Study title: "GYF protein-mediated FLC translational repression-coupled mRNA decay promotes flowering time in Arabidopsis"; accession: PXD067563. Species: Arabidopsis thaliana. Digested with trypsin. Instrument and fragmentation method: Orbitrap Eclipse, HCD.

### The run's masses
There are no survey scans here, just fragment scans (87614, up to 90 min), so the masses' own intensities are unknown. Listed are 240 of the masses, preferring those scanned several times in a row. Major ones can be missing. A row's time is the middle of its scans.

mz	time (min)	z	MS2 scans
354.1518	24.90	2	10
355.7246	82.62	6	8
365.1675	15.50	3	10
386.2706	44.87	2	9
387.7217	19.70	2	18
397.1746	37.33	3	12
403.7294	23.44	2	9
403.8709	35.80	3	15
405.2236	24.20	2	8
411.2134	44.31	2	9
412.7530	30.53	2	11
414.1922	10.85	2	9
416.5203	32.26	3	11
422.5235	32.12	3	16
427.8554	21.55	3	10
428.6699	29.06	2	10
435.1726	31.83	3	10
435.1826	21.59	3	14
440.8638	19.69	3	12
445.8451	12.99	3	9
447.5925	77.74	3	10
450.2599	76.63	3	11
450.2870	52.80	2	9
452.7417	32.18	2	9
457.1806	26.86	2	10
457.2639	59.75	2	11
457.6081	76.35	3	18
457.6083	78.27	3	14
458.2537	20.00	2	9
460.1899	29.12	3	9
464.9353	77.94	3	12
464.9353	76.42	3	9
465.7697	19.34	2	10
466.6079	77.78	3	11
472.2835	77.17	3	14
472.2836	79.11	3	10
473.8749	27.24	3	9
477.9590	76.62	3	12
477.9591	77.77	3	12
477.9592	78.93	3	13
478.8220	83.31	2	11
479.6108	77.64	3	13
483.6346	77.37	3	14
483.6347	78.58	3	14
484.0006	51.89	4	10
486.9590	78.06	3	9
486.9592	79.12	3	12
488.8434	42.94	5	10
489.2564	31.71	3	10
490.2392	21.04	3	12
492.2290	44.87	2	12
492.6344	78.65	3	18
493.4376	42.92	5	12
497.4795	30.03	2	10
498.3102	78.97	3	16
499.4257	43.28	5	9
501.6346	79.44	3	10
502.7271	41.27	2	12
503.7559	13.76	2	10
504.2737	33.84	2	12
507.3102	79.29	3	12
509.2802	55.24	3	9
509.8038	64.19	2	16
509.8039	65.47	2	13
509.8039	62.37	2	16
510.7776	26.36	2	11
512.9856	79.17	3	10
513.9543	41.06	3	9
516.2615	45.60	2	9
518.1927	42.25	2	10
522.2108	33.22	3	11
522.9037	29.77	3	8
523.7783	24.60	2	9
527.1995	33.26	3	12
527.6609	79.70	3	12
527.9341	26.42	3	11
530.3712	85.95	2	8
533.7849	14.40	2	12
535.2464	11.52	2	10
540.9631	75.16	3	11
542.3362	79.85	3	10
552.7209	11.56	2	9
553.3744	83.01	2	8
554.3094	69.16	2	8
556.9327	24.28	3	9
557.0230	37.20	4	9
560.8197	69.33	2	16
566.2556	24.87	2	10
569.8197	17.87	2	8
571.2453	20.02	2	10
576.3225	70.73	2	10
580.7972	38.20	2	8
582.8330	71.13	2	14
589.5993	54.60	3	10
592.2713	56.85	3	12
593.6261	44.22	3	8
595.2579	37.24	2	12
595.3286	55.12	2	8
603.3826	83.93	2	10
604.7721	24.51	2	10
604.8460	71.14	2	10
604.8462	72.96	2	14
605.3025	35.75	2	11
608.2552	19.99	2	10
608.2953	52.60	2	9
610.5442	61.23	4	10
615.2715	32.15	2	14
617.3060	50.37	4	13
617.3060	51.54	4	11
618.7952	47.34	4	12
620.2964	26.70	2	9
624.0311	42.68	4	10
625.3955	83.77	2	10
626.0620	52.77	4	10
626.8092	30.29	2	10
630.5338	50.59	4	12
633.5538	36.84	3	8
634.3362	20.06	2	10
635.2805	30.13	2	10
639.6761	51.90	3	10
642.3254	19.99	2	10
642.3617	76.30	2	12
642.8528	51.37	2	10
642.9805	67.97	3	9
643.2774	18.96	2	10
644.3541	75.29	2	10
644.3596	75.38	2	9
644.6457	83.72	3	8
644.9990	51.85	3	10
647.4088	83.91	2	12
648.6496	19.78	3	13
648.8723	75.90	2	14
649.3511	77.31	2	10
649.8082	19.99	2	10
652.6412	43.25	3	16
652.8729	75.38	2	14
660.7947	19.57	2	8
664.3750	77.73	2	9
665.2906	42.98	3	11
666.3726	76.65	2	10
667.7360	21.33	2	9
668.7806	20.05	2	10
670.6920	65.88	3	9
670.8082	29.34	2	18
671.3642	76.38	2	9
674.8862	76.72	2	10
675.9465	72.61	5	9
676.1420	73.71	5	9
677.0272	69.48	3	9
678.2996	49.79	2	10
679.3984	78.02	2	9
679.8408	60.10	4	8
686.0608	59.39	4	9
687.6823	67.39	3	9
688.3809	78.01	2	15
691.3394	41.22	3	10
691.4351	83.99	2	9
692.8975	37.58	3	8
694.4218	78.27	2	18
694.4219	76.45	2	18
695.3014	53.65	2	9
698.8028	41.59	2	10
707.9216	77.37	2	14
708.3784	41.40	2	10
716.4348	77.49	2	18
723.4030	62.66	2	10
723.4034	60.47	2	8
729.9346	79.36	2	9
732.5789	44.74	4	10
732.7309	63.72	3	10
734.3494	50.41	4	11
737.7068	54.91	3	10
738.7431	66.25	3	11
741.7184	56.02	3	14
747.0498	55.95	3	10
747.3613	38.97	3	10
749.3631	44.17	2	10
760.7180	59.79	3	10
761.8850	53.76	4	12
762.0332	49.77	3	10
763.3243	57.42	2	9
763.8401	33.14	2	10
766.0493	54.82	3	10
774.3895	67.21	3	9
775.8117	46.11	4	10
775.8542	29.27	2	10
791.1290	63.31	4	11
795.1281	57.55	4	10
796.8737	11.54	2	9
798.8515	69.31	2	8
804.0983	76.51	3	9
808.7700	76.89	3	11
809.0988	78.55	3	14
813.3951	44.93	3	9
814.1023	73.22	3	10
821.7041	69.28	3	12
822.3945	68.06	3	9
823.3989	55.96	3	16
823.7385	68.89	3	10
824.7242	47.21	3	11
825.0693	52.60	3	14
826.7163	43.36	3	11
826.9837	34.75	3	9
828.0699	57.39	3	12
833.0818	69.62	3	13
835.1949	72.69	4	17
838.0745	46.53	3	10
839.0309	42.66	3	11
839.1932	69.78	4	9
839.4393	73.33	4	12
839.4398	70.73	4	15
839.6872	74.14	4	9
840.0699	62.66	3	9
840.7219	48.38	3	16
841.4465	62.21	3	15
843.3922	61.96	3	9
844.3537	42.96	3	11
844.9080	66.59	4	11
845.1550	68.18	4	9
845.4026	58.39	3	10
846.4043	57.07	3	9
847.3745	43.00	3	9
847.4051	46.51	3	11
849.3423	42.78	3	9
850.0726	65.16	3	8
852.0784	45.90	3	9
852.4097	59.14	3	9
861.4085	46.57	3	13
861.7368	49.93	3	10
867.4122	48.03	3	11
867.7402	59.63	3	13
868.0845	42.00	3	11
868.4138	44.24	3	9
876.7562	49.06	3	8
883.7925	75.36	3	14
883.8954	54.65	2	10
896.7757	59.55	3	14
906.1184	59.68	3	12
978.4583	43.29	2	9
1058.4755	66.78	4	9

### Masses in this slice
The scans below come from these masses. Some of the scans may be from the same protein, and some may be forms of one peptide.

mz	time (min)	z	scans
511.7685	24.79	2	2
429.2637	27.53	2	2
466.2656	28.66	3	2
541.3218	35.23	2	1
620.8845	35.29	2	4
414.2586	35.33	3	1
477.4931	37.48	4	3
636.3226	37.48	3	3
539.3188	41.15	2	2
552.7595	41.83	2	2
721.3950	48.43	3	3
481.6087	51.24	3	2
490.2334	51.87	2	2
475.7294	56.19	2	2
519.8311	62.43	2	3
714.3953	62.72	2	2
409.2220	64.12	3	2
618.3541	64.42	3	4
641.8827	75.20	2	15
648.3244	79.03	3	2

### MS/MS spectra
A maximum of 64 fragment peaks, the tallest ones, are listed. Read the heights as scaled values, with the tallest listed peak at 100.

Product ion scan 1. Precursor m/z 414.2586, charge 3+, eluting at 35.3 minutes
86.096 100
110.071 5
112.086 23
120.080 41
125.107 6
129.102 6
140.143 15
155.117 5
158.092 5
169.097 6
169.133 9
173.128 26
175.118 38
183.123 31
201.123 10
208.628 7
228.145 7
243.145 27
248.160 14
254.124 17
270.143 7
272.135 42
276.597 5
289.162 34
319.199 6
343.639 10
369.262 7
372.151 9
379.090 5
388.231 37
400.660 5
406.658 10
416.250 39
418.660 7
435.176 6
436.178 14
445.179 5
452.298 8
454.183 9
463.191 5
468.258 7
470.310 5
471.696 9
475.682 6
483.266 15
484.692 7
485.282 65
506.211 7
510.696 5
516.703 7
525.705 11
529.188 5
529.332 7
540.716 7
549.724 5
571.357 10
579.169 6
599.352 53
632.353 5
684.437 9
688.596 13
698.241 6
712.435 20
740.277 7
Annotation: 248.160 [y2]; 319.199 [y3]; 416.250 [y4]; 208.628 [y4++]; 529.332 [y5]; 369.262 [b3]; 470.310 [b4]; 599.352 [b5]; 712.435 [b6]; 129.102 [y1-H2O]; 452.298 [b4-H2O]; 571.357 [a5]; 684.437 [a6]; 270.143 [internal PAT]; 86.096 [immonium L/I]; 112.086 [immonium R-NH3]
Sequence: RIVTEILPATK
How sure: 0.99

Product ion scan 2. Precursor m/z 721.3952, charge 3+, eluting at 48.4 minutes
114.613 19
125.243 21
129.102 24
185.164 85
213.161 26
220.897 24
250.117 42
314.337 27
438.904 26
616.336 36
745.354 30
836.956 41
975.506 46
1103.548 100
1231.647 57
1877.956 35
Annotation: 1103.548 [y10]; 1231.647 [y11]; 616.336 [y11++]; 836.956 [y16++]; 975.506 [y18++]; 213.161 [b2]; 129.102 [y1-H2O]; 185.164 [a2]
Sequence: VLNYAGTLVKPSVTTNEIDK
How sure: 0.60

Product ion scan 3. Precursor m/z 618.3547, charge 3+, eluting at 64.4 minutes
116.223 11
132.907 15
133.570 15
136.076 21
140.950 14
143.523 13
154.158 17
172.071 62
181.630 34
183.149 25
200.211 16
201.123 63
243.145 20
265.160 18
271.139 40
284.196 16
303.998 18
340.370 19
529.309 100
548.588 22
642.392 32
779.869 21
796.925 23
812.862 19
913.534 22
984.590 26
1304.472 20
Annotation: 529.309 [y5]; 265.160 [y5++]; 642.392 [y6]; 913.534 [y9]; 984.590 [y10]; 172.071 [b2]; 271.139 [b3]; 243.145 [a3]; 201.123 [internal VT]
Sequence: GNVVSTPTIAGTILPGVTR
How sure: 0.90

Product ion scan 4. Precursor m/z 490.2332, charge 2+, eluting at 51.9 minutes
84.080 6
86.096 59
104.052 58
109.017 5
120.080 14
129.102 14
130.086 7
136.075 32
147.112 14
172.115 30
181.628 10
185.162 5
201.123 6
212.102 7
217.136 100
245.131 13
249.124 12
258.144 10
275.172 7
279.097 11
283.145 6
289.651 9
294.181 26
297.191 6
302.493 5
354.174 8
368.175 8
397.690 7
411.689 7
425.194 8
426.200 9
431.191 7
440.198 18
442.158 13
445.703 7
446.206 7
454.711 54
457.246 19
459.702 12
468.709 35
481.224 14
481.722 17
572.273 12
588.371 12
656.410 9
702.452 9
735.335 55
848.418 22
Annotation: 147.112 [y1]; 294.181 [y2]; 457.246 [y3]; 572.273 [y4]; 735.335 [y5]; 368.175 [y5++]; 848.418 [y6]; 245.131 [b2]; 129.102 [y1-H2O]; 130.086 [y1-NH3]; 217.136 [a2]; 481.224 [precursor-H2O++]; 481.722 [precursor-NH3++]; 279.097 [internal YD]; 442.158 [internal YDY]; 84.080 [immonium K-NH3]; 86.096 [immonium L/I]; 104.052 [immonium M]; 120.080 [immonium F]; 136.075 [immonium Y]
Sequence: MLYDYFK
How sure: 0.99

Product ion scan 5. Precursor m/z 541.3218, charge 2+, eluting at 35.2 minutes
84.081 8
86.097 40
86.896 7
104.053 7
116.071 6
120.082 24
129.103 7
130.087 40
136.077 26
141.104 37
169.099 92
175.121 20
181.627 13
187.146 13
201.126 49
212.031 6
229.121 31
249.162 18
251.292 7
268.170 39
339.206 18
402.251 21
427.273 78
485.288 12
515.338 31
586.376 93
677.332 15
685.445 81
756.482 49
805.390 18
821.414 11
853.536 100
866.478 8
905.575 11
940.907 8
Annotation: 175.121 [y1]; 402.251 [y3]; 515.338 [y4]; 586.376 [y5]; 685.445 [y6]; 756.482 [y7]; 853.536 [y8]; 427.273 [y8++]; 229.121 [b2]; 201.126 [a2]; 141.104 [internal PA-CO]; 169.099 [internal PA]; 268.170 [internal PAV]; 339.206 [internal PAVA]; 86.097 [immonium L/I]
Sequence: VEPAVAIVQR
How sure: 0.99

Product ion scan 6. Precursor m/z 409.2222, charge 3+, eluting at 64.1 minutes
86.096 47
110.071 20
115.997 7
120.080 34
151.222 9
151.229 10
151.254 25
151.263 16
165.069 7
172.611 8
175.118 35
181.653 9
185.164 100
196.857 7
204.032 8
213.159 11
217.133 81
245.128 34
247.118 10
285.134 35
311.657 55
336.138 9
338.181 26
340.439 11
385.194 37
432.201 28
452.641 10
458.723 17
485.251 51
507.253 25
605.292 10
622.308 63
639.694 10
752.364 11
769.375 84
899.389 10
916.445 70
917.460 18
Annotation: 175.118 [y1]; 338.181 [y2]; 485.251 [y3]; 622.308 [y4]; 311.657 [y4++]; 769.375 [y5]; 385.194 [y5++]; 916.445 [y6]; 458.723 [y6++]; 507.253 [y7++]; 213.159 [b2]; 185.164 [a2]; 217.133 [internal PF-CO]; 245.128 [internal PF]; 285.134 [internal FH]; 432.201 [internal FFH]; 86.096 [immonium L/I]; 110.071 [immonium H]; 120.080 [immonium F]
Sequence: VLPFFHFYR
How sure: 0.99

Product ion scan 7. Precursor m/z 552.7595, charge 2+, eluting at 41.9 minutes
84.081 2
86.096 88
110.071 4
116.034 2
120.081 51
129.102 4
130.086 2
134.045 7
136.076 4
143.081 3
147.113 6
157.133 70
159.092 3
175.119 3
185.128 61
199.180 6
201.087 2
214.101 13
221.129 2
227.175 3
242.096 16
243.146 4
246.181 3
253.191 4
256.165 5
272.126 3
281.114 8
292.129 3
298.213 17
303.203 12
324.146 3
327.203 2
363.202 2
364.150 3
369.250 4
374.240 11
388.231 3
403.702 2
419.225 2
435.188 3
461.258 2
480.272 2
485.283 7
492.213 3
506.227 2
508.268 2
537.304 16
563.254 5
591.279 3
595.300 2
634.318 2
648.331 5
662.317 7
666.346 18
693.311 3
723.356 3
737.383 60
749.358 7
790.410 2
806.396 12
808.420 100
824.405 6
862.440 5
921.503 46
Annotation: 134.045 [y1]; 281.114 [y2]; 185.128 [b2]; 508.268 [b4]; 595.300 [b5]; 723.356 [b7]; 824.405 [b8]; 116.034 [y1-H2O]; 364.150 [y3-H2O]; 492.213 [y5-H2O]; 648.331 [b6-H2O]; 806.396 [b8-H2O]; 403.702 [b8-H2O++]; 157.133 [a2]; 480.272 [a4]; 324.146 [internal WH]; 86.096 [immonium L/I]; 110.071 [immonium H]; 120.081 [immonium F]; 159.092 [immonium W]
Sequence: LAWHSAGTFD
How sure: 0.99

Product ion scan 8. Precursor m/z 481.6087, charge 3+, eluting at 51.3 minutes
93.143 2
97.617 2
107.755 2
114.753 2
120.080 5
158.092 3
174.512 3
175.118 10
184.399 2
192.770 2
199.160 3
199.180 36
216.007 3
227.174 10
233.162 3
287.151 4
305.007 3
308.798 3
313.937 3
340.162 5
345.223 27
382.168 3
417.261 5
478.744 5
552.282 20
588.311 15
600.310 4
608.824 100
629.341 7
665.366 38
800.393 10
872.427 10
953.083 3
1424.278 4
Annotation: 175.118 [y1]; 345.223 [y3]; 588.311 [y5]; 800.393 [y7]; 478.744 [y8++]; 552.282 [y9++]; 608.824 [y10++]; 665.366 [y11++]; 227.174 [b2]; 158.092 [y1-NH3]; 600.310 [y10-NH3++]; 199.180 [a2]; 417.261 [internal LFR]; 120.080 [immonium F]
Sequence: ILLFRPDQN[+0.9840]GLR
How sure: 0.98

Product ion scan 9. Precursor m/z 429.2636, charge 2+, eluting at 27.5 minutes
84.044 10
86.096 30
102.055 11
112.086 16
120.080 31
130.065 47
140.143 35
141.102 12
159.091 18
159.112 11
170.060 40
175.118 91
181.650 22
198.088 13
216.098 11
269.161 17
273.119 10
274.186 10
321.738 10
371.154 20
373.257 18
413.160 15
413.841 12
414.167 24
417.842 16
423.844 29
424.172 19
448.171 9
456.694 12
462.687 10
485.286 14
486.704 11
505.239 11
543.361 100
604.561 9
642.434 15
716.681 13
Annotation: 175.118 [y1]; 274.186 [y2]; 373.257 [y3]; 543.361 [y5]; 642.434 [y6]; 216.098 [b3]; 198.088 [b3-H2O]; 86.096 [immonium L/I]; 112.086 [immonium R-NH3]
Sequence: AGSVGIVVR
How sure: 0.99

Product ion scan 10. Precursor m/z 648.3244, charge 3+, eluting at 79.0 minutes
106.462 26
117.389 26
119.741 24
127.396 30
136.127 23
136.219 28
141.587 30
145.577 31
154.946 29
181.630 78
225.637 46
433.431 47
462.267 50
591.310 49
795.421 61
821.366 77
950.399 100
Annotation: 462.267 [y4]; 591.310 [y5]; 821.366 [y7]; 950.399 [y8]; 795.421 [b7]
Sequence: GPILPWMVVEDDESSLR
How sure: 0.90

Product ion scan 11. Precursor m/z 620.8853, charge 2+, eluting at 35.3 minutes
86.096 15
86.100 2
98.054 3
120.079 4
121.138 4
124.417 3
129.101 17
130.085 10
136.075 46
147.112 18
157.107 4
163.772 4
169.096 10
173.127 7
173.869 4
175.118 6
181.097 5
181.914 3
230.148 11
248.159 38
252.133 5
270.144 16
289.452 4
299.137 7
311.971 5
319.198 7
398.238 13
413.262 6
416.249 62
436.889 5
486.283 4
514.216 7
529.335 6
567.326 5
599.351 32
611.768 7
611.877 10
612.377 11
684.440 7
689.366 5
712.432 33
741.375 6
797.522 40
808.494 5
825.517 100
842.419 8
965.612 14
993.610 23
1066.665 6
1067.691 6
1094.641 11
Same neutral mass as scan 1, in a different charge state and at about the same time. Shared peaks include that scan's b5, b6, y2, y3, y4 and y5.
Annotation: 147.112 [y1]; 248.159 [y2]; 319.198 [y3]; 416.249 [y4]; 529.335 [y5]; 486.283 [y9++]; 599.351 [b5]; 712.432 [b6]; 825.517 [b7]; 413.262 [b7++]; 993.610 [b9]; 1094.641 [b10]; 129.101 [y1-H2O]; 130.085 [y1-NH3]; 230.148 [y2-H2O]; 398.238 [y4-H2O]; 1066.665 [y10-H2O]; 808.494 [b7-NH3]; 684.440 [a6]; 797.522 [a7]; 965.612 [a9]; 611.877 [precursor-H2O++]; 612.377 [precursor-NH3++]; 169.096 [internal PA]; 252.133 [internal PAT-H2O]; 270.144 [internal PAT]; 86.096 [immonium L/I]
Sequence: RIVTEILPATK
How sure: 0.99

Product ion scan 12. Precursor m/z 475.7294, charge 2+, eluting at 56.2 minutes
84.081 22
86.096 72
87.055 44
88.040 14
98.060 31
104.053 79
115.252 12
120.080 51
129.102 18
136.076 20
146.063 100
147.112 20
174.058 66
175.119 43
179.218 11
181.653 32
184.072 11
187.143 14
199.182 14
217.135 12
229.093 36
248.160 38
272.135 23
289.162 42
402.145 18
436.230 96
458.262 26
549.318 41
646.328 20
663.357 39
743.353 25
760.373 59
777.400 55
Annotation: 175.119 [y1]; 289.162 [y2]; 436.230 [y3]; 549.318 [y4]; 663.357 [y5]; 777.400 [y6]; 174.058 [b1]; 402.145 [b3]; 272.135 [y2-NH3]; 646.328 [y5-NH3]; 760.373 [y6-NH3]; 146.063 [a1]; 229.093 [internal NN]; 86.096 [immonium L/I]; 87.055 [immonium N]; 104.053 [immonium M]; 120.080 [immonium F]
Sequence: [+42.0106]-MNNLFNR
How sure: 0.99

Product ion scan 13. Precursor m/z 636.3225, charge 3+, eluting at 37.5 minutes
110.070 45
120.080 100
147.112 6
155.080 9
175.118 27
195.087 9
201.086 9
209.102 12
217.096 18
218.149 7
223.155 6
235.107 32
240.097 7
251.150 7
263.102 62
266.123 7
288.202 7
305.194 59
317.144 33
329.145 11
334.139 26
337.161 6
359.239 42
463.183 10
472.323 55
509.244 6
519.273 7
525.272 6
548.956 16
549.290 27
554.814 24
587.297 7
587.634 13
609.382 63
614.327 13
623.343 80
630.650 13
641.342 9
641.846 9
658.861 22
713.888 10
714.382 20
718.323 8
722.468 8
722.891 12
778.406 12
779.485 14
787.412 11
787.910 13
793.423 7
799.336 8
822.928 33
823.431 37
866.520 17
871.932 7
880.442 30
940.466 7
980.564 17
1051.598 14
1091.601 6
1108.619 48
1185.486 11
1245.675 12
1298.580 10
Annotation: 175.118 [y1]; 288.202 [y2]; 359.239 [y3]; 472.323 [y4]; 609.382 [y5]; 305.194 [y5++]; 722.468 [y6]; 779.485 [y7]; 866.520 [y8]; 980.564 [y9]; 1051.598 [y10]; 1108.619 [y11]; 554.814 [y11++]; 1245.675 [y12]; 623.343 [y12++]; 658.861 [y13++]; 722.891 [y14++]; 787.412 [y15++]; 822.928 [y16++]; 548.956 [y16+++]; 880.442 [y17++]; 587.297 [y17+++]; 263.102 [b2]; 334.139 [b3]; 463.183 [b4]; 799.336 [b7]; 1185.486 [b12]; 1298.580 [b13]; 718.323 [b14++]; 1091.601 [y11-NH3]; 713.888 [y14-H2O++]; 714.382 [y14-NH3++]; 778.406 [y15-H2O++]; 871.932 [y17-NH3++]; 235.107 [a2]; 630.650 [precursor-NH3+++]; 195.087 [internal HG]; 201.086 [internal AE]; 209.102 [internal AH]; 223.155 [internal IH-CO]; 251.150 [internal IH]; 266.123 [internal AHG]; 329.145 [internal AEQ]; 337.161 [internal QAH]; 110.070 [immonium H]; 120.080 [immonium F]; 549.290 [y16+++ 13C]; 587.634 [y17+++ 13C]; 787.910 [y15++ 13C]; 823.431 [y16++ 13C]
Sequence: FDAEQAHGANSGIHIALR
How sure: 0.99

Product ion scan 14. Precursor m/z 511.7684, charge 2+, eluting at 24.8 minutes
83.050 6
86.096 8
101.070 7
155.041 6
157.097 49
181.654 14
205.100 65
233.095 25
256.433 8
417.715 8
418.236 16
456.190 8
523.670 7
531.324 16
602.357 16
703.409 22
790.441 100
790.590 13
Annotation: 418.236 [y4]; 531.324 [y5]; 602.357 [y6]; 703.409 [y7]; 790.441 [y8]; 233.095 [b2]; 205.100 [a2]; 86.096 [immonium L/I]
Sequence: TMSTALAATR
How sure: 0.99

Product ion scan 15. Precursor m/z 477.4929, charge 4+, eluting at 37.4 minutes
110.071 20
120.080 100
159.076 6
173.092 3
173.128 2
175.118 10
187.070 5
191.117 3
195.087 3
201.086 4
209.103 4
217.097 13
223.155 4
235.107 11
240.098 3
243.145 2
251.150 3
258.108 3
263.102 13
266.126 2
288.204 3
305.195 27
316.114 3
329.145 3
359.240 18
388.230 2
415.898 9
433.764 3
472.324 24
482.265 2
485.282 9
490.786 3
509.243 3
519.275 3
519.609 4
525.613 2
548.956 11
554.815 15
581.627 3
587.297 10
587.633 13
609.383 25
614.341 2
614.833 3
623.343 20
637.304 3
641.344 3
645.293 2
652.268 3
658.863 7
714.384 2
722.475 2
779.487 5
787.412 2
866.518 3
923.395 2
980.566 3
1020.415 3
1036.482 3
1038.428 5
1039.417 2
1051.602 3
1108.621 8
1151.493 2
Same neutral mass as scan 13, in a different charge state and at about the same time. The peaks in common include scan 13's y10, y11, y11++, y12++, y13++, y15++, y16+++ and y17+++.
Annotation: 175.118 [y1]; 288.204 [y2]; 359.240 [y3]; 472.324 [y4]; 609.383 [y5]; 305.195 [y5++]; 779.487 [y7]; 866.518 [y8]; 433.764 [y8++]; 980.566 [y9]; 490.786 [y9++]; 1051.602 [y10]; 1108.621 [y11]; 554.815 [y11++]; 623.343 [y12++]; 415.898 [y12+++]; 658.863 [y13++]; 482.265 [y14+++]; 787.412 [y15++]; 548.956 [y16+++]; 587.297 [y17+++]; 263.102 [b2]; 614.341 [y12-H2O++]; 614.833 [y12-NH3++]; 714.384 [y14-NH3++]; 235.107 [a2]; 159.076 [internal DA-CO]; 173.092 [internal AE-CO]; 187.070 [internal DA]; 195.087 [internal HG]; 201.086 [internal AE]; 209.103 [internal AH]; 223.155 [internal IH-CO]; 240.098 [internal EQ-H2O]; 251.150 [internal IH]; 258.108 [internal EQ]; 266.126 [internal AHG]; 316.114 [internal DAE]; 329.145 [internal AEQ]; 110.071 [immonium H]; 120.080 [immonium F]; 587.633 [y17+++ 13C]
Sequence: FDAEQAHGANSGIHIALR
How sure: 0.99

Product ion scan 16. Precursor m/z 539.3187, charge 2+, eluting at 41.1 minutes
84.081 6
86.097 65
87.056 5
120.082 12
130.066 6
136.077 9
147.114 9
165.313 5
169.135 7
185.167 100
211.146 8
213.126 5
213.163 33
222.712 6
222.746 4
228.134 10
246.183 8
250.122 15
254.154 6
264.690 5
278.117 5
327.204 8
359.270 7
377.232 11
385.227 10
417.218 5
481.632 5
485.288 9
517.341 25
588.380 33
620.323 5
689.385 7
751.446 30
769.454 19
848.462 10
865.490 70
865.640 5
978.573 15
Annotation: 147.114 [y1]; 246.183 [y2]; 359.270 [y3]; 517.341 [y5]; 588.380 [y6]; 751.446 [y7]; 865.490 [y8]; 978.573 [y9]; 213.163 [b2]; 327.204 [b3]; 848.462 [y8-NH3]; 185.167 [a2]; 250.122 [internal NY-CO]; 278.117 [internal NY]; 84.081 [immonium K-NH3]; 86.097 [immonium L/I]; 87.056 [immonium N]; 136.077 [immonium Y]
Sequence: VLNYAGTLVK
How sure: 0.99

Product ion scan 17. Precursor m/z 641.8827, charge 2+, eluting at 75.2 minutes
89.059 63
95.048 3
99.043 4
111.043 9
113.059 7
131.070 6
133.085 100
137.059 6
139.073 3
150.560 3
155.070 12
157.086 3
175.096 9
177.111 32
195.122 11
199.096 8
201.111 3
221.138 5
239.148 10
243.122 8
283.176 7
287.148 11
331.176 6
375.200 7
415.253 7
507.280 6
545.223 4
Annotation: no ion series assigned
Sequence: unidentified

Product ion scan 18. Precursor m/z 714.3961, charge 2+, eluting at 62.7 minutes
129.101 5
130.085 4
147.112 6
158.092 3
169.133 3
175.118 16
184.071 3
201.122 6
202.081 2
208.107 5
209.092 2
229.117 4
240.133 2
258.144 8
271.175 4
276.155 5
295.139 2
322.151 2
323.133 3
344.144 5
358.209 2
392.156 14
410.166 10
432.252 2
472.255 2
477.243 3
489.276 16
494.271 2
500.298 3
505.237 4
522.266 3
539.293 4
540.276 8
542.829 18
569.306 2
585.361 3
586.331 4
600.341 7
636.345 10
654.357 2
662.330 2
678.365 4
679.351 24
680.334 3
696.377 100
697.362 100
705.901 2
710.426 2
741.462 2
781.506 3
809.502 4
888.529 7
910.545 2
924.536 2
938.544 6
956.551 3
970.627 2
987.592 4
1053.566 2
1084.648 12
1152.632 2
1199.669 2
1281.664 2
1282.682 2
Annotation: 147.112 [y1]; 276.155 [y2]; 585.361 [y5]; 741.462 [y6]; 888.529 [y7]; 987.592 [y8]; 1084.648 [y9]; 542.829 [y9++]; 1199.669 [y10]; 600.341 [y10++]; 229.117 [b2]; 344.144 [b3]; 540.276 [b5]; 1053.566 [b9]; 1152.632 [b10]; 1281.664 [b11]; 129.101 [y1-H2O]; 130.085 [y1-NH3]; 258.144 [y2-H2O]; 201.122 [a2]; 500.298 [internal PVFR]
Sequence: LDDPVFRPLVEK
How sure: 0.99

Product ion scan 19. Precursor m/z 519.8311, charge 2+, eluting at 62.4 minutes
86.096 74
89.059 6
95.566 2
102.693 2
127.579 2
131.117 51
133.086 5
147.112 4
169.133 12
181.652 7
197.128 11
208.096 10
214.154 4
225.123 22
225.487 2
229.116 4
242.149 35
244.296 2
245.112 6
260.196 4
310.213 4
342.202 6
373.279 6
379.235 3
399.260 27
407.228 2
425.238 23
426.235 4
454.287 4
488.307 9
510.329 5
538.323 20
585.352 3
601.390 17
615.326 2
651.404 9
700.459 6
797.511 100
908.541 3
Annotation: 147.112 [y1]; 260.196 [y2]; 373.279 [y3]; 488.307 [y4]; 601.390 [y5]; 700.459 [y6]; 797.511 [y7]; 399.260 [y7++]; 242.149 [b2]; 908.541 [y8-NH3]; 454.287 [y8-H2O++]; 225.123 [b2-NH3]; 214.154 [a2]; 169.133 [internal PV-CO]; 197.128 [internal PV]; 229.116 [internal ID]; 310.213 [internal PVI]; 342.202 [internal IDL]; 425.238 [internal PVID]; 538.323 [internal PVIDL]; 651.404 [internal PVIDLL]; 86.096 [immonium L/I]
Sequence: LQPVIDLLK
How sure: 0.99

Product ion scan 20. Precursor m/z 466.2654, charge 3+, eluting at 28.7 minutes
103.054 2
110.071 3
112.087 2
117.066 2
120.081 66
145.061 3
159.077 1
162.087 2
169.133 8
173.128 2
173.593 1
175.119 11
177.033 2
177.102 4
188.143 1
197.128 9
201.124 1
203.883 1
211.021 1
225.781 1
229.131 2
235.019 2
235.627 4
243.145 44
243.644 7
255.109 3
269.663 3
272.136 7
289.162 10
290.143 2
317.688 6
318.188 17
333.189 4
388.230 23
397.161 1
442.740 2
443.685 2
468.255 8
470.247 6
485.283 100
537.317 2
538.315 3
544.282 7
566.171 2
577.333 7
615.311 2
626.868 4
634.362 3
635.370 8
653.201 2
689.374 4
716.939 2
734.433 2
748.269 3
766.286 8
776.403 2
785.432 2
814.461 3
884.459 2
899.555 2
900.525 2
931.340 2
Annotation: 175.119 [y1]; 333.189 [y3]; 470.247 [y4]; 235.627 [y4++]; 442.740 [y8++]; 577.333 [y10++]; 626.868 [y11++]; 145.061 [b2]; 814.461 [b8]; 117.066 [a2]; 110.071 [immonium H]; 112.087 [immonium R-NH3]; 120.081 [immonium F]
Sequence: GSVLRPGFIHGTR
How sure: 0.99

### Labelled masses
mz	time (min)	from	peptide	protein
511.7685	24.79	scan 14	TMSTALAATR	SDH
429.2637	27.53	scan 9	AGSVGIVVR	CYP26-2
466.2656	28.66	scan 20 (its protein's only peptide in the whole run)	GSVLRPGFIHGTR	NAD(P)-binding Rossmann-fold superfamily protein (Q949S7) (rests on one peptide)
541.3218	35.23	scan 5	VEPAVAIVQR	GLU1
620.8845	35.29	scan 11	RIVTEILPATK	MSR4
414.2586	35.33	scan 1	RIVTEILPATK	MSR4
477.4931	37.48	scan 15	FDAEQAHGANSGIHIALR	APX1
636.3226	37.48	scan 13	FDAEQAHGANSGIHIALR	APX1
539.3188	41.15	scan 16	VLNYAGTLVK	MAP1B
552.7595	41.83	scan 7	LAWHSAGTFD	APX1 (or a close relative)
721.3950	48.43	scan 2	VLNYAGTLVKPSVTTNEIDK (uncertain)	MAP1B, if the peptide is right
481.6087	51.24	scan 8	ILLFRPDQN[+0.9840]GLR	BCAT4
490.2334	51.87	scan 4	MLYDYFK	GLU1 (or a close relative)
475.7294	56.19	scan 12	[+42.0106]-MNNLFNR	MSR4
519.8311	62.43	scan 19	LQPVIDLLK	Threonylcarbamoyl-AMP synthase (A0A1I9LM38)
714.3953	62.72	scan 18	LDDPVFRPLVEK	APX1
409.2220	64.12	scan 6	VLPFFHFYR	At4g29670
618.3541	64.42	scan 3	GNVVSTPTIAGTILPGVTR	BCAT4
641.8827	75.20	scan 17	unlabelled	-
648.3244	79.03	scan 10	GPILPWMVVEDDESSLR	Threonylcarbamoyl-AMP synthase (A0A1I9LM38)

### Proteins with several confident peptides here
- Scans 1, 11 and 12: 2 peptides of Peptide methionine sulfoxide reductase A4, chloroplastic (MSR4, P54150). These scans cover residues 54-60 and 212-222 of its 258 residues.
- Scans 3 and 8: 2 peptides of Methionine aminotransferase BCAT4 (BCAT4, Q9LE06). These scans cover residues 86-97 and 245-263 of its 354 residues.
- Scans 4 and 5: 2 peptides of Ferredoxin-dependent glutamate synthase 1, chloroplastic/mitochondrial (GLU1, Q9ZNZ7). These scans cover residues 599-605 and 961-970 of its 1622 residues. 1 of the peptides could also come from a close relative.
- Scans 7, 13, 15 and 18: 3 peptides of L-ascorbate peroxidase 1, cytosolic (APX1, Q05431). These scans cover residues 39-48, 62-79 and 212-223 of its 250 residues. 1 of the peptides could also come from a close relative.
- Scans 10 and 19: 2 peptides of Threonylcarbamoyl-AMP synthase (At3g01920, A0A1I9LM38). These scans cover residues 83-91 and 310-326 of its 334 residues.